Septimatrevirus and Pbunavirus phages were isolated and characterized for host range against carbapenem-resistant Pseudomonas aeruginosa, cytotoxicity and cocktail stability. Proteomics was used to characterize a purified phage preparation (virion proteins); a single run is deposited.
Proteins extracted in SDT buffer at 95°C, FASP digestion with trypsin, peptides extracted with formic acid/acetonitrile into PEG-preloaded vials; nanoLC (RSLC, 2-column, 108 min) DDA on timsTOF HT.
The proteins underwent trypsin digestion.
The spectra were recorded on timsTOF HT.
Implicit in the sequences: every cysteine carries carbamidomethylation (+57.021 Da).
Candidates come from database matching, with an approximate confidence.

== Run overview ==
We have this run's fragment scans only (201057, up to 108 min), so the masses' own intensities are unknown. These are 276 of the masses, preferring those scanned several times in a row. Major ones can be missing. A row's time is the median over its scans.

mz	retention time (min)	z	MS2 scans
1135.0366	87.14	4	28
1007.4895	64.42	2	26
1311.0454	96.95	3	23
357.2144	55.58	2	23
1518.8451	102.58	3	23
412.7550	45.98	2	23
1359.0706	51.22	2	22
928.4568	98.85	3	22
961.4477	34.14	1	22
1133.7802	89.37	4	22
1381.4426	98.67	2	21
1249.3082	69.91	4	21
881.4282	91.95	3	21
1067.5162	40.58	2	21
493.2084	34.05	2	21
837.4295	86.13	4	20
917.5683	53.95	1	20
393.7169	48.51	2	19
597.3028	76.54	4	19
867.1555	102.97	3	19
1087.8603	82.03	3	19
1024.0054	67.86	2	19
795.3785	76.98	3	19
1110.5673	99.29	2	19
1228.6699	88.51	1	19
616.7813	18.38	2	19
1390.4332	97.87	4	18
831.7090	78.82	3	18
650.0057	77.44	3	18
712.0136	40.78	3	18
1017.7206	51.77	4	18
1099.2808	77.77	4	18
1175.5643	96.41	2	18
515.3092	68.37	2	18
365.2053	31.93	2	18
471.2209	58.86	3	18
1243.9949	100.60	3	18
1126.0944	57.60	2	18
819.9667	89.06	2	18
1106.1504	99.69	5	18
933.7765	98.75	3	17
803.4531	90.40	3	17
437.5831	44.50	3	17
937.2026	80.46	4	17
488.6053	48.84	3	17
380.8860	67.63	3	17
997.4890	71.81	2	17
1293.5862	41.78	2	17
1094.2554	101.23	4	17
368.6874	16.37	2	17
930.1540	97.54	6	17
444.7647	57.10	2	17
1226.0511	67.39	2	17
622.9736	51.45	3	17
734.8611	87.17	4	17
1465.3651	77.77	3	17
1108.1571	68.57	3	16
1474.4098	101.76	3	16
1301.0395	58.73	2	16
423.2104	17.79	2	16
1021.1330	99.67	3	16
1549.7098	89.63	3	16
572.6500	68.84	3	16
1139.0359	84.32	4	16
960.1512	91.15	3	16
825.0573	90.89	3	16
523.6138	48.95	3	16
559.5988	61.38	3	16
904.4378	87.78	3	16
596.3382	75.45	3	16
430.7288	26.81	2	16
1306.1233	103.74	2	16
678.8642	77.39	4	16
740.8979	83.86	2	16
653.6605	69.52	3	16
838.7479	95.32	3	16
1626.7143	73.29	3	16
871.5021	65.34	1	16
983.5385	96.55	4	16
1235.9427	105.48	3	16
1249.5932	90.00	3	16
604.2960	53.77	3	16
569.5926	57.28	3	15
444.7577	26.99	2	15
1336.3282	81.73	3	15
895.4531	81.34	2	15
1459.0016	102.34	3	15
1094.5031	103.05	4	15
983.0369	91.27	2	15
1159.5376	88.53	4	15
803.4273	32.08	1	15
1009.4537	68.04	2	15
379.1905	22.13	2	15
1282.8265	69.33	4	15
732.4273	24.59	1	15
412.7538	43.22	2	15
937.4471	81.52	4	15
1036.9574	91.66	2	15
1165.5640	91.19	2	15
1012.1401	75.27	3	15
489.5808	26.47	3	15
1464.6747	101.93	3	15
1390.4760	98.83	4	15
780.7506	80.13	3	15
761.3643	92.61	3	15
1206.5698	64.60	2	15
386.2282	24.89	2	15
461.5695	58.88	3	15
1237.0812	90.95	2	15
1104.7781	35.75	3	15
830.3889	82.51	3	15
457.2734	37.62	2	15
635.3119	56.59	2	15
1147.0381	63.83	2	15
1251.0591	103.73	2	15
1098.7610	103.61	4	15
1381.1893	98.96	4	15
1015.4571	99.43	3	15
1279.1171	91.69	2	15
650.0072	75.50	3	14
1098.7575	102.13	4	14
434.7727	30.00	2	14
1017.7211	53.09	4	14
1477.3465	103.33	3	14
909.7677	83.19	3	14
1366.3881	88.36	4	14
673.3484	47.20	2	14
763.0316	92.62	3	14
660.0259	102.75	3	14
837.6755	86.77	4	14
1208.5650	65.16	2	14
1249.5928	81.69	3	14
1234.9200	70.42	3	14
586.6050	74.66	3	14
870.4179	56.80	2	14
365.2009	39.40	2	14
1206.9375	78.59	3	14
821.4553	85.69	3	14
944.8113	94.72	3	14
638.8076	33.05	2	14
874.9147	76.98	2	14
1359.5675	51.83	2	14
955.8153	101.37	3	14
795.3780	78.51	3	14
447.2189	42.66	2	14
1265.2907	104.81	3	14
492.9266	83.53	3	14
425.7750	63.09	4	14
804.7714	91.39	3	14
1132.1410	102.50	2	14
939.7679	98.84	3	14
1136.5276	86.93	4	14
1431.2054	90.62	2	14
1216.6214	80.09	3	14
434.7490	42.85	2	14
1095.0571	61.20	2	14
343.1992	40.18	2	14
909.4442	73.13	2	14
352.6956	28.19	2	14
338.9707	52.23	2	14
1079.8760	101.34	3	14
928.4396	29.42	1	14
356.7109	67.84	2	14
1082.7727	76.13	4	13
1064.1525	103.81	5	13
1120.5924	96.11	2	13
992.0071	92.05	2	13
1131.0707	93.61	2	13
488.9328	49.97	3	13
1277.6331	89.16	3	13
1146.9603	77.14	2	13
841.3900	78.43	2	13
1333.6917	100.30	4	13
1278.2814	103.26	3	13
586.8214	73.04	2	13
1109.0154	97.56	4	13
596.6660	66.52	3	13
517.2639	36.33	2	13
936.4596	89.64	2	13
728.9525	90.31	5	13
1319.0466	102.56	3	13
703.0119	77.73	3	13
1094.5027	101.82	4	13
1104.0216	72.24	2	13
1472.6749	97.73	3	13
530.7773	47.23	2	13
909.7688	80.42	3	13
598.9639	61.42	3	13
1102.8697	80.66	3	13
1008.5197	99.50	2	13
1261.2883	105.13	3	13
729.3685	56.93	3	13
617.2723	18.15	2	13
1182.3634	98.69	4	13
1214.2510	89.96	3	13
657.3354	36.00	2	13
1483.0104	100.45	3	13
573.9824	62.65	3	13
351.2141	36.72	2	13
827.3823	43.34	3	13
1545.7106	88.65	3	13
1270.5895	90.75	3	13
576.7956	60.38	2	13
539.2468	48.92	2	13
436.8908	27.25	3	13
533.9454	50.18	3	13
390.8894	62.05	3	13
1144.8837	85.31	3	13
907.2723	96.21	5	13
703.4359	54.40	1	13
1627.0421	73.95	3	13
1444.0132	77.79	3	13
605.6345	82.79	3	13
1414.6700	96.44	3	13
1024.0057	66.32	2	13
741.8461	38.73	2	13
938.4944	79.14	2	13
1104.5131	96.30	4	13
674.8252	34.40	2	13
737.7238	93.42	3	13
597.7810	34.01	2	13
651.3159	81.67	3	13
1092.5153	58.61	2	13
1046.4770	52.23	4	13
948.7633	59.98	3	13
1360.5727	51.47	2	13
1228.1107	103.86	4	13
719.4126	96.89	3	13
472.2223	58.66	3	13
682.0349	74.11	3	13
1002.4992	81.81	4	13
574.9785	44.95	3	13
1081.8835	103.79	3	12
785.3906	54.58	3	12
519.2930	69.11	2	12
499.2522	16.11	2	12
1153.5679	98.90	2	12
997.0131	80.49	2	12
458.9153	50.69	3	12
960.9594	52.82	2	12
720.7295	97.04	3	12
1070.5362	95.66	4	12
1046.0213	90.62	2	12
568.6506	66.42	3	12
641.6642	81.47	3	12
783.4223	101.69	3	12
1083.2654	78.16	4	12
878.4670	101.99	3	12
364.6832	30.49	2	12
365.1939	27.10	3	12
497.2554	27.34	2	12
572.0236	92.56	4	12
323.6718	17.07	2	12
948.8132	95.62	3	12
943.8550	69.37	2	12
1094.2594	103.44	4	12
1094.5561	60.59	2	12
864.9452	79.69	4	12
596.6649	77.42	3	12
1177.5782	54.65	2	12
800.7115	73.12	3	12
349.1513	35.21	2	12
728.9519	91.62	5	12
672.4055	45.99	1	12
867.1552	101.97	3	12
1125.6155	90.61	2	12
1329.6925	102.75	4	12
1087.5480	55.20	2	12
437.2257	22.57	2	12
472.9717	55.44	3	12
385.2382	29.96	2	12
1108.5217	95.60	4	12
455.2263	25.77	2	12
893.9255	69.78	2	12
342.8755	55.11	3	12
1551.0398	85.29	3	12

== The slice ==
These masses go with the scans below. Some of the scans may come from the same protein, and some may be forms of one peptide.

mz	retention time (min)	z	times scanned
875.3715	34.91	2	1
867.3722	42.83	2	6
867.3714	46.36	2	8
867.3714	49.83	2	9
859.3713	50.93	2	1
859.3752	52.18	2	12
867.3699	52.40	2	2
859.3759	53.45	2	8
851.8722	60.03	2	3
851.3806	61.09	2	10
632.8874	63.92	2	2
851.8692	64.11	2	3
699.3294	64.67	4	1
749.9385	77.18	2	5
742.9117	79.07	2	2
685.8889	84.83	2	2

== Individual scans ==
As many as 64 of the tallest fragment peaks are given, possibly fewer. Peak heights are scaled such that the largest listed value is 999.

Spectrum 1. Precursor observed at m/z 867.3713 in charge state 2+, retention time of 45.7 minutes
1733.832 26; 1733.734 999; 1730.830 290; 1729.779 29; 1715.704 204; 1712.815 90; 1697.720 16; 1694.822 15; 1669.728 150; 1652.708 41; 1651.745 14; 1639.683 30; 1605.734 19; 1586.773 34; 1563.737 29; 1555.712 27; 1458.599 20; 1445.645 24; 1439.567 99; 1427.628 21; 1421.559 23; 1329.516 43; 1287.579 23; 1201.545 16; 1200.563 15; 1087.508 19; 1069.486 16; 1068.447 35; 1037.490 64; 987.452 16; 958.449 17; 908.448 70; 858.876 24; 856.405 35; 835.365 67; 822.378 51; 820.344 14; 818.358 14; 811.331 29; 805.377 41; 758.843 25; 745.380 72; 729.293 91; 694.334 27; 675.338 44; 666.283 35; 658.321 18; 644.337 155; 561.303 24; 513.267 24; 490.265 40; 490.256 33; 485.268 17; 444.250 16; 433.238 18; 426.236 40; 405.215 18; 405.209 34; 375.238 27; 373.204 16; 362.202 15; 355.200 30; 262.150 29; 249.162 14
Peak identities:
prec 1733.734
y(12)-H2O 1439.567
y(12)²⁺ 729.293
prec-CH4SO²⁺ 835.365
y(7) 822.378
y(6) 675.338
y(11) 1329.516
y(4) 490.265
y(9) 1068.447
b(5) 666.283
y(2) 262.150
y(3) 375.238
y(5) 561.303
b(3) 405.215
y(6)-NH3 658.321
a(2) 249.162
Peptide call: LYQNM[Oxidation]DMM[Oxidation]NADISR (fairly confident, 95%)
Another precursor seems to contribute: TLASASYEYTPNASQK/2 at m/z 865.92, with y(3) 362.202, y(4) 433.238, y(6) 644.337, y(7) 745.380, y(8) 908.448, y(9) 1037.490, y(11) 1287.579

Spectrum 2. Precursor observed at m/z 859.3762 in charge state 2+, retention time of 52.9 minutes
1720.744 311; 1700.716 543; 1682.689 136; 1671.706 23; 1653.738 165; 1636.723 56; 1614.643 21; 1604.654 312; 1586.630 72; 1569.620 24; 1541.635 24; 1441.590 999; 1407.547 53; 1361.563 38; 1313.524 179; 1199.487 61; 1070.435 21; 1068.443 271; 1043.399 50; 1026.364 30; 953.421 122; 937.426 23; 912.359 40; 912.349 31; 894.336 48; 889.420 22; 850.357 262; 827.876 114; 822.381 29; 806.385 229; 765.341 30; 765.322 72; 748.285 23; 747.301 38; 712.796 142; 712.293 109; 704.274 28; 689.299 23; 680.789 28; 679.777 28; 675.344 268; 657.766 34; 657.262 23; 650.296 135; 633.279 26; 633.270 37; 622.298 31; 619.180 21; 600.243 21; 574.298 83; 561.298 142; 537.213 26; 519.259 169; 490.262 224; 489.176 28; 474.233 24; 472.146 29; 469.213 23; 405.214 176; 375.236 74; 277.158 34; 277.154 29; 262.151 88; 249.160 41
Against scan 1, the neutral mass is about 15.99 Da lighter. Recurring here: that scan's b(3), y(2), y(3), y(4), y(5), y(6) and y(9). Moved by the same mass: scan 1's b(5) to 650.296, y(7) to 806.385, y(11) to 1313.524.
Peak identities:
y(12) 1441.590
y(13) 1604.654
y(9) 1068.443
y(6) 675.344
prec-H2O²⁺ 850.357
y(7) 806.385
y(4) 490.262
y(11) 1313.524
b(3) 405.214
b(4) 519.259
y(12)-H2O²⁺ M+1 712.796
y(5) 561.298
b(5) 650.296
y(8) 953.421
y(12)-H2O²⁺ 712.293
y(2) 262.151
y(3) 375.236
b(6) 765.322
y(13)-H2O 1586.630
y(10) 1199.487
b(8) 1043.399
b(7)-H2O 894.336
a(2) 249.160
b(7) 912.359
b(6)-H2O 747.301
b(5)-NH3 633.270
y(11)²⁺ M+1 657.766
a(5) 622.298
b(8)-NH3 1026.364
b(2) 277.154
int. QNMD 489.176
int. YQNM 537.213
y(11)²⁺ 657.262
b(6)-NH3 748.285
y(8)-CH4SO 889.420
y(10)²⁺ 600.243
Peptide call: LYQNMDM[Oxidation]MNADISR (confident, 98%)

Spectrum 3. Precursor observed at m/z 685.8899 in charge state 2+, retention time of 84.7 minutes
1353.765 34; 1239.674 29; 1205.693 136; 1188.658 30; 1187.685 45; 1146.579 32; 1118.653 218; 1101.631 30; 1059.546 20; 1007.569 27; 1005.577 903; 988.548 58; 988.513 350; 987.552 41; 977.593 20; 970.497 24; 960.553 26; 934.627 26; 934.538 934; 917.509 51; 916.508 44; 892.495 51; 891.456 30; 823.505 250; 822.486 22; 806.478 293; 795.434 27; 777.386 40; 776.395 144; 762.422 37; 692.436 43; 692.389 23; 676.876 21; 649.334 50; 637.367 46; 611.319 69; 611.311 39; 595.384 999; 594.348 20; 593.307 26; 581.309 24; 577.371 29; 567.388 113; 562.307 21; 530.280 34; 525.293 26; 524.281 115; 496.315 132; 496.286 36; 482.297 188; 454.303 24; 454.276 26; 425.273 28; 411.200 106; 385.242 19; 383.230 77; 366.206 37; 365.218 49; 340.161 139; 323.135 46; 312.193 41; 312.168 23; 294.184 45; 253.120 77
Peak identities:
b(6) 595.384
b(9) 934.538
b(10) 1005.577
b(8) 806.478
b(11) 1118.653
int. PLTAV 482.297
y(7) 776.395
int. PNQ 340.161
b(12) 1205.693
b(5) 496.315
int. PNQAI 524.281
a(6) 567.388
int. PNQA 411.200
y(2) 253.120
int. PLTA 383.230
int. PNQAIS 611.319
b(10)-NH3 988.548
b(9)-NH3 917.509
b(12)-H2O 1187.685
int. PLT-H2O 294.184
b(7) 692.436
int. PLT 312.193
y(3) 366.206
b(12)-NH3 1188.658
b(11)-NH3 1101.631
y(12)-H2O 1239.674
b(6)-H2O 577.371
b(4) 425.273
Peptide call: IPLTAVPNQAISF (confident, 98%)

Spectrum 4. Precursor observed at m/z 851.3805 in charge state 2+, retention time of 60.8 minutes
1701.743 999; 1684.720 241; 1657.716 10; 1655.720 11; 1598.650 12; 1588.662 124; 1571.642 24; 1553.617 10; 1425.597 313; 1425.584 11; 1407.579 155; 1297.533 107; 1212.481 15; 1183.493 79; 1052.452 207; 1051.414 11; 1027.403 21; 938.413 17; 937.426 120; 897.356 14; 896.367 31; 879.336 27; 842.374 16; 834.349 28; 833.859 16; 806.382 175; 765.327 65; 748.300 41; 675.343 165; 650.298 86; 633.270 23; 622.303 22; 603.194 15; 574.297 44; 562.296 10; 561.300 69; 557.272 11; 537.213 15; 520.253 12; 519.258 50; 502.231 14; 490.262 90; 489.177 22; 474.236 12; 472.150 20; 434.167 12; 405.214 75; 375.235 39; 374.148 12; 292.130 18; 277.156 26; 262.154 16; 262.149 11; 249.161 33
Relative to scan 2, this peptide measures about 15.99 Da lighter. Recurring here: that scan's b(5), b(6), y(2), y(3), y(4), y(5), y(6) and y(7). Shifted by that mass: scan 2's b(7) to 896.367, b(8) to 1027.403, y(8) to 937.426, y(9) to 1052.452, y(10) to 1183.493.
Peak identities:
prec 1701.743
y(12) 1425.597
y(9) 1052.452
y(7) 806.382
y(6) 675.343
y(12)-H2O 1407.579
y(13) 1588.662
y(8) 937.426
y(11) 1297.533
y(4) 490.262
b(5) 650.298
y(10) 1183.493
b(3) 405.214
y(5) 561.300
b(6) 765.327
b(4) 519.258
b(6)-NH3 748.300
y(3) 375.235
a(2) 249.161
b(7) 896.367
b(7)-NH3 879.336
b(2) 277.156
y(13)-NH3 1571.642
b(5)-NH3 633.270
int. QNMD 489.177
a(5) 622.303
b(8) 1027.403
int. YQ 292.130
prec-H2O²⁺ 842.374
b(10) 1212.481
int. YQNM 537.213
b(4)-NH3 502.231
int. QNM 374.148
y(2) 262.149
Peptide call: LYQNMDMMNADISR (confident, 99%)

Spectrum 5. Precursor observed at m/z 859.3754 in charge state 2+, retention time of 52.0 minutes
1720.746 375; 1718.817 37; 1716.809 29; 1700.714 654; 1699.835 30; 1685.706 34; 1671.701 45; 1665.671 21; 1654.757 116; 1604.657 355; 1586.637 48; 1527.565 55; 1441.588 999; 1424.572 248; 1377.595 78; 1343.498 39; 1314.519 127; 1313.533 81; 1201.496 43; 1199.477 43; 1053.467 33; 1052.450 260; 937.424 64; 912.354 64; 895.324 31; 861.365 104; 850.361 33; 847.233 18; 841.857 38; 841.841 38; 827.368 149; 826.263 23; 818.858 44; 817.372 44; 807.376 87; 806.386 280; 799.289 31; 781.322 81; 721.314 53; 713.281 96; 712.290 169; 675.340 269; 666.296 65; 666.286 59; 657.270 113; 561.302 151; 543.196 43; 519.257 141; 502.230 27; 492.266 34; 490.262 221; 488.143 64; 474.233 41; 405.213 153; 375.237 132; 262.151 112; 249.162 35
Same precursor as scan 2. A modification may sit on another residue here, which would move the fragments between the two sites. Shared peaks include scan 2's y(5), y(6), y(7), y(10), y(11), y(11)²⁺, y(12) and y(13).
Peak identities:
y(12) 1441.588
y(13) 1604.657
y(7) 806.386
y(6) 675.340
y(9) 1052.450
y(12)-NH3 1424.572
y(4) 490.262
y(12)-H2O²⁺ 712.290
b(3) 405.213
y(5) 561.302
prec-CH4SO²⁺ 827.368
b(4) 519.257
y(3) 375.237
y(11)²⁺ 657.270
y(2) 262.151
y(11) 1313.533
b(6) 781.322
y(12)-CH4SO 1377.595
b(5) 666.296
y(8) 937.424
b(7) 912.354
y(13)-H2O 1586.637
y(10) 1199.477
b(11) 1343.498
a(2) 249.162
prec-H2O²⁺ 850.361
b(7)-NH3 895.324
b(4)-NH3 502.230
Peptide call: LYQNM[Oxidation]DMMNADISR (confident, 99%)

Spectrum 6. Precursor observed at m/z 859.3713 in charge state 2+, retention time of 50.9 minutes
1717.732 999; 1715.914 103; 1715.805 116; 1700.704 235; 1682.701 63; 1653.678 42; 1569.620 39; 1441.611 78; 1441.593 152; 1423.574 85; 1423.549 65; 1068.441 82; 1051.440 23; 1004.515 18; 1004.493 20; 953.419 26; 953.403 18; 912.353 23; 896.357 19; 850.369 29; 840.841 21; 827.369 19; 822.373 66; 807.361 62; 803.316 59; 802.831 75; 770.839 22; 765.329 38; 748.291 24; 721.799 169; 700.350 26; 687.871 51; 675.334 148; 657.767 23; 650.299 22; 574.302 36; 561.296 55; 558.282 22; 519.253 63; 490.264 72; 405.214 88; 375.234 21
The same precursor as scan 5. A modification may sit on another residue here, which would move the fragments between the two sites. Recurring here: that scan's b(3), b(4), y(3), y(4), y(5), y(6) and y(12).
Peak identities:
prec 1717.732
y(12) 1441.593
y(6) 675.334
b(3) 405.214
y(12)-H2O 1423.574
y(9) 1068.441
y(13)²⁺ 802.831
y(4) 490.264
y(7) 822.373
b(4) 519.253
y(5) 561.296
b(6) 765.329
prec-H2O²⁺ 850.369
y(8) 953.419
b(6)-NH3 748.291
b(5) 650.299
y(3) 375.234
prec-CH4SO²⁺ 827.369
b(7) 896.357
Peptide call: LYQNMDMM[Oxidation]NADISR (fairly confident, 90%) or LYQNMDM[Oxidation]MNADISR (doubtful, 5%)
The doubt is over which residue is modified.

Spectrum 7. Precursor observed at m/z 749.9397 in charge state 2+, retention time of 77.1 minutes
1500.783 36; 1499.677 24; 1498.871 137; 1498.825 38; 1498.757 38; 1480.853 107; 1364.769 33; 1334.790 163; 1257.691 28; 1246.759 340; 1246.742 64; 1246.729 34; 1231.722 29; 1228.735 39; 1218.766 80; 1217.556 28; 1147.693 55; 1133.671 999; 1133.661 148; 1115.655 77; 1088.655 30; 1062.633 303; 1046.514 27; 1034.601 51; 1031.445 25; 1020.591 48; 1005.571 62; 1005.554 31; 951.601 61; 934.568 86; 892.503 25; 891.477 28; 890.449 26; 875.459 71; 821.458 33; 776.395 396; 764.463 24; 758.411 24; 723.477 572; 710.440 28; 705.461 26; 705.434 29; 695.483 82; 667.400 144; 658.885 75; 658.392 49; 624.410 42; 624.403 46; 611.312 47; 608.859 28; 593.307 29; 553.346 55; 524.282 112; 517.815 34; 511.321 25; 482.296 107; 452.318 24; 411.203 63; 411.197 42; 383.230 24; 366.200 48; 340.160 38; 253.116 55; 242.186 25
Relative to scan 3, the neutral mass is about 128.10 Da heavier. The peaks in common include scan 3's y(2), y(3) and y(7). Shifted by that mass: that scan's b(5) to 624.410 (b(6) here), b(6) to 723.477 (b(7) here), b(8) to 934.568 (b(9) here), b(9) to 1062.633 (b(10) here), b(10) to 1133.671 (b(11) here).
Peak identities:
b(11) 1133.671
b(7) 723.477
y(7) 776.395
b(12) 1246.759
b(10) 1062.633
b(13)²⁺ 667.400
prec 1498.871
int. PNQAI 524.282
int. PLTAV 482.296
b(9) 934.568
a(7) 695.483
a(12) 1218.766
b(11)-H2O 1115.655
b(13)-NH3²⁺ 658.885
y(8) 875.459
y(2) 253.116
b(13)-H2O²⁺ 658.392
y(3) 366.200
int. PNQAIS 611.312
int. PNQA 411.197
b(6) 624.410
b(12)-H2O 1228.735
int. PNQ 340.160
y(12) 1257.691
b(7)-H2O 705.461
b(2) 242.186
int. PLTA 383.230
b(4) 452.318
Peptide call: KIPLTAVPNQAISF (confident, 99%)

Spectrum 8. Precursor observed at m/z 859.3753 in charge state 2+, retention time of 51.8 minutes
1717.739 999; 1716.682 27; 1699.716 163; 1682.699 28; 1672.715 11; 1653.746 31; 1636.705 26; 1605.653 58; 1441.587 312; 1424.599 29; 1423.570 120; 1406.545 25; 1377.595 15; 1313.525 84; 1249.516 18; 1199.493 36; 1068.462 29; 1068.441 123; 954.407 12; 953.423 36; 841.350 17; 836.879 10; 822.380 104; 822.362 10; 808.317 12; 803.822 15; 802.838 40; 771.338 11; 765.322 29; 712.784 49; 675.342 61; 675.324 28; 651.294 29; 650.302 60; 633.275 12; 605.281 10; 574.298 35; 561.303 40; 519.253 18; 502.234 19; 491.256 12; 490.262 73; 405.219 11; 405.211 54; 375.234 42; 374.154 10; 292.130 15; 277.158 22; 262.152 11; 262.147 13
The same precursor as scan 5 and at about the same time. A modification may sit on another residue here, which would move the fragments between the two sites. Recurring here: that scan's y(2), y(3), y(4), y(5), y(6), y(10), y(11) and y(12).
Peak identities:
prec 1717.739
y(12) 1441.587
y(9) 1068.441
y(12)-H2O 1423.570
y(7) 822.380
y(11) 1313.525
y(4) 490.262
y(6) 675.342
b(5) 650.302
b(3) 405.211
y(12)-NH3²⁺ 712.784
y(3) 375.234
y(5) 561.303
y(13)²⁺ 802.838
y(10) 1199.493
y(8) 953.423
b(6) 765.322
b(2) 277.158
b(4)-NH3 502.234
b(4) 519.253
int. YQ 292.130
y(12)-CH4SO 1377.595
b(5)-NH3 633.275
y(2) 262.152
Peptide call: LYQNMDMM[Oxidation]NADISR (fairly confident, 95%)

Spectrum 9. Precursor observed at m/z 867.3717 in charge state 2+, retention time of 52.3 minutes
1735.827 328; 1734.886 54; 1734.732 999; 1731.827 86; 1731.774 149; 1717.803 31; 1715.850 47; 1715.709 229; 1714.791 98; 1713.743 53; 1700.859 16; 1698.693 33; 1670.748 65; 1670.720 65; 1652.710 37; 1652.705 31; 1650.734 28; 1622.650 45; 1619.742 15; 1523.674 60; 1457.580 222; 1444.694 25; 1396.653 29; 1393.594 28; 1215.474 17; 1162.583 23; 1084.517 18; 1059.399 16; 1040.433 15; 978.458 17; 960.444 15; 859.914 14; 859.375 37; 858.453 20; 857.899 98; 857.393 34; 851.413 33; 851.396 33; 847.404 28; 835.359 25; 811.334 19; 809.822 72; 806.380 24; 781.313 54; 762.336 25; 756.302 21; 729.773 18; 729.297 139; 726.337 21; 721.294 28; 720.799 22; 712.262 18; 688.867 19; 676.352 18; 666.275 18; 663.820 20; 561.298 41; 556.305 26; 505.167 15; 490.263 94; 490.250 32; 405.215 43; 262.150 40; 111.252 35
Same precursor as scan 1, but 7 min later. A modification may sit on another residue here, which would move the fragments between the two sites. Recurring here: that scan's b(3), y(2), y(4), y(5) and y(12)²⁺.
Peak identities:
y(12) 1457.580
y(12)²⁺ 729.297
y(4) 490.263
b(6) 781.313
b(3) 405.215
y(5) 561.298
y(2) 262.150
y(7) 806.380
y(10) 1215.474
b(8) 1059.399
Peptide call: LYQNM[Oxidation]DM[Oxidation]MNADISR (fairly confident, 95%)

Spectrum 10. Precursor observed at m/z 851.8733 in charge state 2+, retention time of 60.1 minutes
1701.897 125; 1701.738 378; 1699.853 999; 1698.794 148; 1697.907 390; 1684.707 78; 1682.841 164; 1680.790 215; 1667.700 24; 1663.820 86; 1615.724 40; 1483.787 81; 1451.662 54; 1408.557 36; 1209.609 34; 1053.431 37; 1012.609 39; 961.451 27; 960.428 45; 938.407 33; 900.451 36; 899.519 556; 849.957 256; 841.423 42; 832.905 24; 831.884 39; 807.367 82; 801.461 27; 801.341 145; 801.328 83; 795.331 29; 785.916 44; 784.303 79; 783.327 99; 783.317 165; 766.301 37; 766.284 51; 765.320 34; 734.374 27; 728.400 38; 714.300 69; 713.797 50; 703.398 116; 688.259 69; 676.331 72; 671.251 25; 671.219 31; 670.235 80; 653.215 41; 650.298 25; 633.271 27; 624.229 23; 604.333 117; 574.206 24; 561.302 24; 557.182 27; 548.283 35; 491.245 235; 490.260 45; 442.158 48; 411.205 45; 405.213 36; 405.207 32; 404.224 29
Compared with scan 4, the neutral mass is about 0.99 Da heavier. Shared peaks include scan 4's b(3), b(5), b(6), y(4) and y(5). Shifted by that mass: that scan's y(6) to 676.331, y(7) to 807.367, y(8) to 938.407, y(9) to 1053.431.
Peak identities:
y(7) 807.367
y(6) 676.331
y(12)²⁺ M+1 714.300
y(12)²⁺ 713.797
y(4) 490.260
y(9) 1053.431
b(3) 405.213
y(12)-H2O 1408.557
b(6) 765.320
y(8) 938.407
y(13)²⁺ 795.331
b(5)-NH3 633.271
b(5) 650.298
y(5) 561.302
Peptide call: LYQNMDMMN[Deamidated]ADISR (fairly confident, 85%)

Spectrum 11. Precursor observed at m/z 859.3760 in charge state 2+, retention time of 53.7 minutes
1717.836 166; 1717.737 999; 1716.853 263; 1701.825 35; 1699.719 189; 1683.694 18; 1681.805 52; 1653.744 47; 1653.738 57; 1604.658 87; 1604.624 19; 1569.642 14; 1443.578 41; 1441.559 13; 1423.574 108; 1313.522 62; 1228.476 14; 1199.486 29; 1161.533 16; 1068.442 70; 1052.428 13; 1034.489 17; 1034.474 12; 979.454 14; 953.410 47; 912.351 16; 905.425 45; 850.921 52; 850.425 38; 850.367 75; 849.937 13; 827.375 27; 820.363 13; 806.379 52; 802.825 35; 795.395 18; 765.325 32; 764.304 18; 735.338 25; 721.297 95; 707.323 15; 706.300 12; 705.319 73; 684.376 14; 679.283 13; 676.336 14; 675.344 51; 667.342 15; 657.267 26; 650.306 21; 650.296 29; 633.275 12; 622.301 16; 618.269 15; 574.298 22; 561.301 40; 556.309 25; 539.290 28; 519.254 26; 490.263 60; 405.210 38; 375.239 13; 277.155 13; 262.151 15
Same precursor as scan 2. The peaks in common include that scan's y(7), y(8), y(9), y(10), y(11), y(11)²⁺, y(12) and y(13).
Peak identities:
prec 1717.737
y(12)-H2O 1423.574
y(12)²⁺ 721.297
y(13) 1604.658
prec-H2O²⁺ 850.367
y(9) 1068.442
y(11) 1313.522
y(4) 490.263
y(7) 806.379
y(6) 675.344
y(8) 953.410
y(5) 561.301
b(3) 405.210
y(13)²⁺ 802.825
b(6) 765.325
y(10) 1199.486
b(5) 650.296
prec-CH4SO²⁺ 827.375
b(4) 519.254
y(11)²⁺ 657.267
a(5) 622.301
b(7) 912.351
y(2) 262.151
b(10) 1228.476
y(3) 375.239
b(2) 277.155
y(12) 1441.559
b(5)-NH3 633.275
Peptide call: LYQNMDM[Oxidation]MNADISR (confident, 99%)

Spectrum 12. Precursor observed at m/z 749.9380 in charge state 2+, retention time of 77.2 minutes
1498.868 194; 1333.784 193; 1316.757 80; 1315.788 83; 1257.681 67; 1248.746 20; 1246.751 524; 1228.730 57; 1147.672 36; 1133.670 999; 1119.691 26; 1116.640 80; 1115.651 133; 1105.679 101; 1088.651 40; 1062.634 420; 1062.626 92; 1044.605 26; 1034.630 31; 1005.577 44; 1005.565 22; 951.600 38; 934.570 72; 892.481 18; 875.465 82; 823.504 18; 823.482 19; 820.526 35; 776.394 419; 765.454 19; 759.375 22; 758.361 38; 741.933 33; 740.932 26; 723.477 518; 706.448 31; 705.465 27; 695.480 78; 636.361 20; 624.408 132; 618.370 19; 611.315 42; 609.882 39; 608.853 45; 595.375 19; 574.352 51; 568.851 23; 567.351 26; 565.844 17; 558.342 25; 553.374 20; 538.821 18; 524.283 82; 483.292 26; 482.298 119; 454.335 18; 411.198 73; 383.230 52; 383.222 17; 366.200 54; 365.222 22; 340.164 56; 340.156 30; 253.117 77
Same precursor as scan 7 and at about the same time. The peaks in common include scan 7's b(10), b(11), b(12), y(2), y(3), y(7), y(8) and y(12).
Peak identities:
b(11) 1133.670
b(12) 1246.751
b(7) 723.477
b(10) 1062.634
y(7) 776.394
prec 1498.868
b(13) 1333.784
b(11)-H2O 1115.651
b(6) 624.408
int. PLTAV 482.298
a(11) 1105.679
b(13)-H2O 1315.788
y(8) 875.465
int. PNQAI 524.283
b(13)-NH3 1316.757
b(11)-NH3 1116.640
a(7) 695.480
y(2) 253.117
int. PNQA 411.198
b(9) 934.570
y(12) 1257.681
b(12)-H2O 1228.730
int. PNQ 340.164
y(3) 366.200
int. PLTA 383.230
int. PNQAIS 611.315
b(8) 820.526
b(7)-NH3 706.448
a(10) 1034.630
b(7)-H2O 705.465
prec-H2O²⁺ 740.932
b(10)-H2O 1044.605
y(7)-NH3 759.375
b(5) 553.374
Peptide call: KIPLTAVPNQAISF (confident, 99%)

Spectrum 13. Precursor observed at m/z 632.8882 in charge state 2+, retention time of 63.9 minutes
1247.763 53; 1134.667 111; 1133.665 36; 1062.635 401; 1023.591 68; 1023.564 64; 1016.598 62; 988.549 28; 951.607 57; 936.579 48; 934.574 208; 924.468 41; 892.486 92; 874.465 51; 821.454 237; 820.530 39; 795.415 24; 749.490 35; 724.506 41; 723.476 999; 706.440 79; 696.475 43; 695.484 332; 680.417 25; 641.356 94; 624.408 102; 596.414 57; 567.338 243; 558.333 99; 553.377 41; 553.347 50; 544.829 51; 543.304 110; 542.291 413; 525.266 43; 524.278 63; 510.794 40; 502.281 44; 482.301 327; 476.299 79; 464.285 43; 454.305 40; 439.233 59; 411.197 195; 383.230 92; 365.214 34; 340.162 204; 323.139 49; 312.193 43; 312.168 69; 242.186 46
Relative to scan 12, this peptide measures about 234.10 Da lighter. Shared peaks include scan 12's b(5), b(6), b(7), b(8), b(9), b(10) and b(11). Moved by the same mass: that scan's y(7) to 542.291 (y(5) here), y(8) to 641.356 (y(6) here), y(12) to 1023.591 (y(10) here).
Peak identities:
b(7) 723.476
y(5) 542.291
b(10) 1062.635
a(7) 695.484
int. PLTAV 482.301
b(11)²⁺ 567.338
b(9) 934.574
int. PNQ 340.162
int. PNQA 411.197
b(6) 624.408
b(11)-H2O²⁺ 558.333
y(6) 641.356
int. PLTA 383.230
b(7)-NH3 706.440
y(10) 1023.591
int. VPNQ 439.233
a(6) 596.414
b(2) 242.186
y(5)-NH3 525.266
int. PLT 312.193
b(5) 553.377
b(8) 820.530
b(11) 1133.665
Peptide call: KIPLTAVPNQAI (confident, 99%)

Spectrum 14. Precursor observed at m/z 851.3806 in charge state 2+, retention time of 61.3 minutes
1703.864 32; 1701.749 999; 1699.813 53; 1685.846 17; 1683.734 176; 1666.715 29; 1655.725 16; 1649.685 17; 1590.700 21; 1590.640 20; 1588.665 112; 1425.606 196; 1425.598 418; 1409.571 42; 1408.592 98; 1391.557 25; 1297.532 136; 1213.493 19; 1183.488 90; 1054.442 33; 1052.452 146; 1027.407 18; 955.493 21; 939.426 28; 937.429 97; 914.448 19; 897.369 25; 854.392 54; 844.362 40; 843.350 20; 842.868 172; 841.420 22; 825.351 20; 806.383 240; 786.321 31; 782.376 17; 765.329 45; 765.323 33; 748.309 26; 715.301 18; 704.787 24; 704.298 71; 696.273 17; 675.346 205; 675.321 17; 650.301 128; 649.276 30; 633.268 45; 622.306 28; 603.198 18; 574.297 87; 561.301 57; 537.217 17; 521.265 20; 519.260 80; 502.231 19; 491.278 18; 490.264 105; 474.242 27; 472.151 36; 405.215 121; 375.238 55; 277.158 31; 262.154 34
Same precursor as scan 4. The peaks in common include that scan's y(6), y(7), y(8), y(9), y(10), y(11), y(12) and y(13).
Peak identities:
prec 1701.749
y(12) 1425.598
y(7) 806.383
y(6) 675.346
prec-NH3²⁺ 842.868
y(9) 1052.452
y(11) 1297.532
b(5) 650.301
b(3) 405.215
y(13) 1588.665
y(4) 490.264
y(12)-NH3 1408.592
y(8) 937.429
y(10) 1183.488
b(4) 519.260
y(12)-H2O²⁺ 704.298
y(5) 561.301
y(3) 375.238
b(5)-NH3 633.268
y(2) 262.154
b(6) 765.323
y(13)-NH3²⁺ 786.321
b(2) 277.158
y(11)²⁺ 649.276
a(5) 622.306
b(6)-NH3 748.309
y(12)-NH3²⁺ 704.787
b(4)-NH3 502.231
b(8) 1027.407
int. YQNM 537.217
Peptide call: LYQNMDMMNADISR (confident, 99%)

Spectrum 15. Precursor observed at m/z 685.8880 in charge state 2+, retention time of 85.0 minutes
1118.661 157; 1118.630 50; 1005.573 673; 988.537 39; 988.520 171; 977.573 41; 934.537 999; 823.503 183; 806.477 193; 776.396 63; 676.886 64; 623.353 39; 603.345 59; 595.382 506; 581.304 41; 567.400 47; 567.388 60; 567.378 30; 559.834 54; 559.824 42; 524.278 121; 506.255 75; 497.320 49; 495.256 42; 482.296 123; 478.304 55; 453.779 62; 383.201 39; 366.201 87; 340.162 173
Same precursor as scan 3 and at about the same time. Recurring here: scan 3's b(6), b(8), b(9), b(10), b(11), y(3) and y(7).
Peak identities:
b(9) 934.537
b(10) 1005.573
b(6) 595.382
b(8) 806.477
int. PNQ 340.162
b(11) 1118.661
int. PLTAV 482.296
y(3) 366.201
prec-H2O²⁺ 676.886
y(7) 776.396
a(6) 567.388
b(5)-H2O 478.304
a(10) 977.573
Peptide call: IPLTAVPNQAISF (fairly confident, 85%)

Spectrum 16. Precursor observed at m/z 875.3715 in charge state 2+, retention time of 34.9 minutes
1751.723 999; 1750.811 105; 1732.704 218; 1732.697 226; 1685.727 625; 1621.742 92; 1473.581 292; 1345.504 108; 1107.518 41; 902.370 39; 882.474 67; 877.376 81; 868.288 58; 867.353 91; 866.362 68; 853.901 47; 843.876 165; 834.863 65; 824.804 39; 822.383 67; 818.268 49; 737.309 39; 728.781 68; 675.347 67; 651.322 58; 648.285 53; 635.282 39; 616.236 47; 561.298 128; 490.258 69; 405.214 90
Peak identities:
y(12) 1473.581
y(5) 561.298
y(11) 1345.504
b(3) 405.214
y(4) 490.258
y(12)-NH3²⁺ 728.781
prec-H2O²⁺ 866.362
y(6) 675.347
y(7) 822.383
y(10)²⁺ 616.236
Peptide call: LYQNM[Dioxidation]DMM[Oxidation]NADISR (tentative, 45%) or LYQNMDM[Dioxidation]M[Oxidation]NADISR (doubtful, 30%) or LYQNM[Dioxidation]DM[Oxidation]MNADISR (doubtful, 15%)
The doubt is over which residue is modified.

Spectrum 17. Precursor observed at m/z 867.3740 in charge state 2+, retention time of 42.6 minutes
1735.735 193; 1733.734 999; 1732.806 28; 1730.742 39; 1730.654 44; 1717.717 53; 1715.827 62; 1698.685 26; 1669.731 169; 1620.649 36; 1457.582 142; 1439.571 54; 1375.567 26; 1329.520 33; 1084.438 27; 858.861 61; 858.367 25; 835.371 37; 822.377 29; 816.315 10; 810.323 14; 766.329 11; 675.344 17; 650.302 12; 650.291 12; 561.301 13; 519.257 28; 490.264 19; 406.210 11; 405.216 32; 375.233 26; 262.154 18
The same precursor as scan 9, but 10 min earlier. A modification may sit on another residue here, which would move the fragments between the two sites. Recurring here: scan 9's b(3), y(2), y(4), y(5) and y(12).
Peak identities:
prec 1733.734
y(12) 1457.582
prec-NH3²⁺ 858.861
y(12)-H2O 1439.571
prec-CH4SO²⁺ 835.371
y(13) 1620.649
y(11) 1329.520
b(3) 405.216
y(7) 822.377
b(4) 519.257
y(9) 1084.438
y(3) 375.233
prec-H2O²⁺ 858.367
y(4) 490.264
y(2) 262.154
y(6) 675.344
y(5) 561.301
b(5) 650.302
Peptide call: LYQNMDM[Oxidation]M[Oxidation]NADISR (confident, 98%)

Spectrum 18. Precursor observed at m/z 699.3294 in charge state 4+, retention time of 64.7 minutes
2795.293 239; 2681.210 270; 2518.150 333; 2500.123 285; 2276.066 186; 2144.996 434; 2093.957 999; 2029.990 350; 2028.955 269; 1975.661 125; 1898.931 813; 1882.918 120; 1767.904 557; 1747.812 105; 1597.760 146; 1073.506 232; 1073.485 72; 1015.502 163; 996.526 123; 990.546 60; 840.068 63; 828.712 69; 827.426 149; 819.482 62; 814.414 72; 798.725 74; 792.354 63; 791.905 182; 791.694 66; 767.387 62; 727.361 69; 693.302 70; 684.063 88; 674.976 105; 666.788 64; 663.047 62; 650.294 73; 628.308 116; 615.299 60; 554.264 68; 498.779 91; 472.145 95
Relative to scan 14, the neutral mass is about 1092.54 Da heavier. The peaks in common include that scan's b(5). Moved by the same mass: scan 14's y(6) to 1767.904 (y(16) here), y(7) to 1898.931 (y(17) here), y(8) to 2029.990 (y(18) here), y(9) to 2144.996 (y(19) here), y(10) to 2276.066 (y(20) here).
Peak identities:
y(17) 1898.931
y(16) 1767.904
y(19) 2144.996
y(18) 2029.990
y(22) 2518.150
y(22)-H2O 2500.123
y(23) 2681.210
y(20) 2276.066
y(14)²⁺ 791.905
y(18)²⁺ 1015.502
y(15)²⁺ 827.426
y(9) 996.526
y(5) 628.308
y(9)²⁺ 498.779
b(5) 650.294
y(6) 727.361
y(22)³⁺ 840.068
Peptide call: LYQNMDMMNADISRDGVIVCHGVR (confident, 99%)

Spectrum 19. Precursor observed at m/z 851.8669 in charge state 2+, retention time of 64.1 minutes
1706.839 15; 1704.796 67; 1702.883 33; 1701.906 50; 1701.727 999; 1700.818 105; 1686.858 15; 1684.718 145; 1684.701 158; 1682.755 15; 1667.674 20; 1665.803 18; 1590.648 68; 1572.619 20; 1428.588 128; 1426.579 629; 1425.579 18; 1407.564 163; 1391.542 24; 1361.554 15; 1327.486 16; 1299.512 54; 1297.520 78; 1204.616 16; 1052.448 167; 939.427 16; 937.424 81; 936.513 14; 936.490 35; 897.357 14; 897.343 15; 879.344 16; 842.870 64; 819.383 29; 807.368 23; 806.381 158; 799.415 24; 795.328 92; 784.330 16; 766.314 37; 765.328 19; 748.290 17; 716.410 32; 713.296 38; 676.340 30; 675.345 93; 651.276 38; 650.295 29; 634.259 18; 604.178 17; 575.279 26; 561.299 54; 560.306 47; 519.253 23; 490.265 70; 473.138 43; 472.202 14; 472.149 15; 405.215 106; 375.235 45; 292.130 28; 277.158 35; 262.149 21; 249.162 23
Peak identities:
y(12) 1426.579
y(9) 1052.448
y(7) 806.381
y(6) 675.345
y(13)²⁺ 795.328
y(8) 937.424
y(11) 1297.520
y(4) 490.265
prec-H2O²⁺ 842.870
y(5) 561.299
y(3) 375.235
b(5) 651.276
b(6) 766.314
b(2) 277.158
a(2) 249.162
y(2) 262.149
y(13)-NH3 1572.619
b(5)-NH3 634.259
b(6)-H2O 748.290
b(7)-H2O 879.344
b(7) 897.343
Peptide call: LYQ[Deamidated]NMDMMNADISR (tentative, 45%) or LYQN[Deamidated]MDMMNADISR (doubtful, 25%) or LYQNMDMMNADISR via the M+1 peak (doubtful, 5%)

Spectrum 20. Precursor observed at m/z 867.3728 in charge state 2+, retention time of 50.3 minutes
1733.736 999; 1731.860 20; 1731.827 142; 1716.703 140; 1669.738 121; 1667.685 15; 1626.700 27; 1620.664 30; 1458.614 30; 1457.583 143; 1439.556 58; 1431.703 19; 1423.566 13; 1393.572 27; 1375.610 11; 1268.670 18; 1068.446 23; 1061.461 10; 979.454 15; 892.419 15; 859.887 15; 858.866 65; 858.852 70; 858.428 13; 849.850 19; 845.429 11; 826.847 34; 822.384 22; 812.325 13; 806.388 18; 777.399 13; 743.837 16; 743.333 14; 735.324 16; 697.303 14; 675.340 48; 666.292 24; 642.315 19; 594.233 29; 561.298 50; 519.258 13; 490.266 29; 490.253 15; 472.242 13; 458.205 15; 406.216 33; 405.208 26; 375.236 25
The same precursor as scan 9, but 2 min earlier. The peaks in common include that scan's b(3), y(4), y(5), y(7) and y(12).
Peak identities:
prec 1733.736
y(12) 1457.583
prec-NH3²⁺ 858.852
y(12)-H2O 1439.556
y(5) 561.298
y(6) 675.340
y(13) 1620.664
y(4) 490.266
b(3) 405.208
y(3) 375.236
b(5) 666.292
y(9) 1068.446
y(7) 806.388
b(4) 519.258
Peptide call: LYQNM[Oxidation]DM[Oxidation]MNADISR (leaning, 65%) or LYQNM[Oxidation]DMM[Oxidation]NADISR (doubtful, 35%)
The doubt is over which residue is modified.

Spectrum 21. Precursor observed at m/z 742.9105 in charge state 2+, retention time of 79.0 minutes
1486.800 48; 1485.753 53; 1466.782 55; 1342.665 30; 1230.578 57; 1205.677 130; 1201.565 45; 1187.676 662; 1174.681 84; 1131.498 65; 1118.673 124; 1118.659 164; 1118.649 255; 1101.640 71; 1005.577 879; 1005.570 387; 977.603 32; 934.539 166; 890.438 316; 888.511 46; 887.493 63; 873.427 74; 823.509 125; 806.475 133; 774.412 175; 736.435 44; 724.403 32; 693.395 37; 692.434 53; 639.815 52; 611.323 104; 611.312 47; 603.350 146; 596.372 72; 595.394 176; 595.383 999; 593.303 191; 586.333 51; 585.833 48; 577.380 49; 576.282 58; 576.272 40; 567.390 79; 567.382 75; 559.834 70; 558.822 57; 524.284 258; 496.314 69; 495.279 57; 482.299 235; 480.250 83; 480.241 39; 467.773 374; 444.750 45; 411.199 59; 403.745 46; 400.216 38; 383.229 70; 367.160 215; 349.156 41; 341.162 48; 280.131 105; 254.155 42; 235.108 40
Relative to scan 3, this peptide measures about 114.04 Da heavier. The peaks in common include scan 3's b(5), b(6), b(7), b(8), b(9), b(10), b(11) and b(12). Moved by the same mass: that scan's y(2) to 367.160 (y(3) here), y(3) to 480.241 (y(4) here), y(7) to 890.438 (y(8) here).
Peak identities:
b(6) 595.383
b(12)-H2O 1187.676
b(10) 1005.570
y(8) 890.438
int. PNQAI 524.284
int. PLTAV 482.299
y(3) 367.160
b(9) 934.539
b(11) 1118.659
b(8) 806.475
b(12) 1205.677
y(2) 280.131
a(6) 567.390
y(8)-NH3 873.427
b(11)-NH3 1101.640
int. PLTA 383.229
b(5) 496.314
int. PNQA 411.199
b(7) 692.434
b(6)-H2O 577.380
int. PNQAIS 611.312
y(3)-H2O 349.156
int. SF 235.108
y(4) 480.241
int. QAIS 400.216
Peptide call: IPLTAVPNQAISFN (fairly confident, 95%)

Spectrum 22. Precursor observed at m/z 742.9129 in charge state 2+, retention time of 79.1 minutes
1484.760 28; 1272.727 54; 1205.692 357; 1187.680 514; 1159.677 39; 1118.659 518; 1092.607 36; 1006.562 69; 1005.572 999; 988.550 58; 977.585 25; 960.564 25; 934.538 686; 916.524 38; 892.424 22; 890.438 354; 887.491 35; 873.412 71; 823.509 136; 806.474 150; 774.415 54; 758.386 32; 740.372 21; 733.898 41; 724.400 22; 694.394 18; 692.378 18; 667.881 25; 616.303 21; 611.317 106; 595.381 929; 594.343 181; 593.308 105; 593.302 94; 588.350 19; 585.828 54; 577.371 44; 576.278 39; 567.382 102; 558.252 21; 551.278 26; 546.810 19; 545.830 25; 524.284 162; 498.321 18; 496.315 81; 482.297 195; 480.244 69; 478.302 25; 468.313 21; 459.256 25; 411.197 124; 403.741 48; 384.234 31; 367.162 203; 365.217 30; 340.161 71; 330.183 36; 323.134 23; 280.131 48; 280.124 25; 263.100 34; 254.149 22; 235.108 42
The same precursor as scan 21 and at about the same time. Shared peaks include that scan's b(9), b(10), b(11), b(12), y(2), y(3), y(4) and y(8).
Peak identities:
b(10) 1005.572
b(6) 595.381
b(9) 934.538
b(11) 1118.659
b(12)-H2O 1187.680
b(12) 1205.692
y(8) 890.438
y(3) 367.162
int. PLTAV 482.297
int. PNQAI 524.284
b(8) 806.474
int. PNQA 411.197
int. PNQAIS 611.317
b(5) 496.315
y(8)-NH3 873.412
int. PNQ 340.161
y(4) 480.244
b(10)-NH3 988.550
y(2) 280.131
b(6)-H2O 577.371
int. SF 235.108
prec-H2O²⁺ 733.898
b(9)-H2O 916.524
y(2)-NH3 263.100
y(5) 551.278
b(5)-H2O 478.302
a(10) 977.585
Peptide call: IPLTAVPNQAISFN (confident, 99%)

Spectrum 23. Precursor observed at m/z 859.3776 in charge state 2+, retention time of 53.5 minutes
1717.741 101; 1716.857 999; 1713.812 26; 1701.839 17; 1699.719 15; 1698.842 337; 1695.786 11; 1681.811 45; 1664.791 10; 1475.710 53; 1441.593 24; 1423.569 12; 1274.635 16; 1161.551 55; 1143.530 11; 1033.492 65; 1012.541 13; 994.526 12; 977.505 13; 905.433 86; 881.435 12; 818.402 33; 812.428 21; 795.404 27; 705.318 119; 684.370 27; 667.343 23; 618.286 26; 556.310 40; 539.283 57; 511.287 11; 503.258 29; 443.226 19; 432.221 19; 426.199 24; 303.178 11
Peak identities:
prec 1717.741
y(12) 1441.593
y(12)-H2O 1423.569
Peptide call: LYQNM[Oxidation]DMMNADISR (doubtful, 25%) or LYQNMDM[Oxidation]MNADISR (doubtful, 20%) or LYQNMDMM[Oxidation]NADISR (doubtful, 15%)
The doubt is over which residue is modified.
Another precursor seems to contribute: QISNLQQSISDAEQR/2 at m/z 858.93, with y(2) 303.178, y(3) 432.221, b(4) 443.226, y(4) 503.258, b(5) 556.310, y(5) 618.286, b(6) 684.370, y(6) 705.318, b(7) 812.428, y(7) 818.402, y(8) 905.433, b(9) 1012.541, y(9) 1033.492, y(10) 1161.551, y(11) 1274.635, y(13) 1475.710

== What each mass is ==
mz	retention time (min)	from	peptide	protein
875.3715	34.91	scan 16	LYQNM[Dioxidation]DMM[Oxidation]NADISR (site uncertain)	Cyanophage baseplate Pam3 plug gp18 domain-containing protein (A0A6M4B9Y7)
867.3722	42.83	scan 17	LYQNMDM[Oxidation]M[Oxidation]NADISR	Cyanophage baseplate Pam3 plug gp18 domain-containing protein (A0A6M4B9Y7)
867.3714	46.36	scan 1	LYQNM[Oxidation]DMM[Oxidation]NADISR	Cyanophage baseplate Pam3 plug gp18 domain-containing protein (A0A6M4B9Y7)
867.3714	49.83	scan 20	LYQNM[Oxidation]DM[Oxidation]MNADISR (site uncertain)	Cyanophage baseplate Pam3 plug gp18 domain-containing protein (A0A6M4B9Y7)
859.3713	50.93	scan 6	LYQNMDMM[Oxidation]NADISR (site uncertain)	Cyanophage baseplate Pam3 plug gp18 domain-containing protein (A0A6M4B9Y7)
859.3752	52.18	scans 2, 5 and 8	LYQNM[Oxidation]DMMNADISR	Cyanophage baseplate Pam3 plug gp18 domain-containing protein (A0A6M4B9Y7)
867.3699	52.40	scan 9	LYQNM[Oxidation]DM[Oxidation]MNADISR	Cyanophage baseplate Pam3 plug gp18 domain-containing protein (A0A6M4B9Y7)
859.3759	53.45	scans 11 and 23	LYQNMDM[Oxidation]MNADISR	Cyanophage baseplate Pam3 plug gp18 domain-containing protein (A0A6M4B9Y7)
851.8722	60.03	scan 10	LYQNMDMMN[Deamidated]ADISR	Cyanophage baseplate Pam3 plug gp18 domain-containing protein (A0A6M4B9Y7)
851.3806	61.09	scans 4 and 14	LYQNMDMMNADISR	Cyanophage baseplate Pam3 plug gp18 domain-containing protein (A0A6M4B9Y7)
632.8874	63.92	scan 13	KIPLTAVPNQAI	Cyanophage baseplate Pam3 plug gp18 domain-containing protein (A0A6M4B9Y7)
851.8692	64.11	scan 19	LYQ[Deamidated]NMDMMNADISR (only a guess)	Cyanophage baseplate Pam3 plug gp18 domain-containing protein (A0A6M4B9Y7), if the peptide is right
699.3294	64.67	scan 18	LYQNMDMMNADISRDGVIVCHGVR	Cyanophage baseplate Pam3 plug gp18 domain-containing protein (A0A6M4B9Y7)
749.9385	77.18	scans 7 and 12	KIPLTAVPNQAISF	Cyanophage baseplate Pam3 plug gp18 domain-containing protein (A0A6M4B9Y7)
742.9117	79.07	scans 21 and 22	IPLTAVPNQAISFN	Cyanophage baseplate Pam3 plug gp18 domain-containing protein (A0A6M4B9Y7)
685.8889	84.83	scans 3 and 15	IPLTAVPNQAISF	Cyanophage baseplate Pam3 plug gp18 domain-containing protein (A0A6M4B9Y7)

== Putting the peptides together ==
- Scans 1, 2, 3, 4, 5, 6, 7, 8, 9, 10, 11, 12, 13, 14, 15, 16, 17, 18, 20, 21 and 22: 6 peptides of Cyanophage baseplate Pam3 plug gp18 domain-containing protein (A0A6M4B9Y7, Pseudomonas phage Epa15). These scans cover residues 3-17 and 27-50 of its 107 residues. Scans 19 and 23 may belong here too.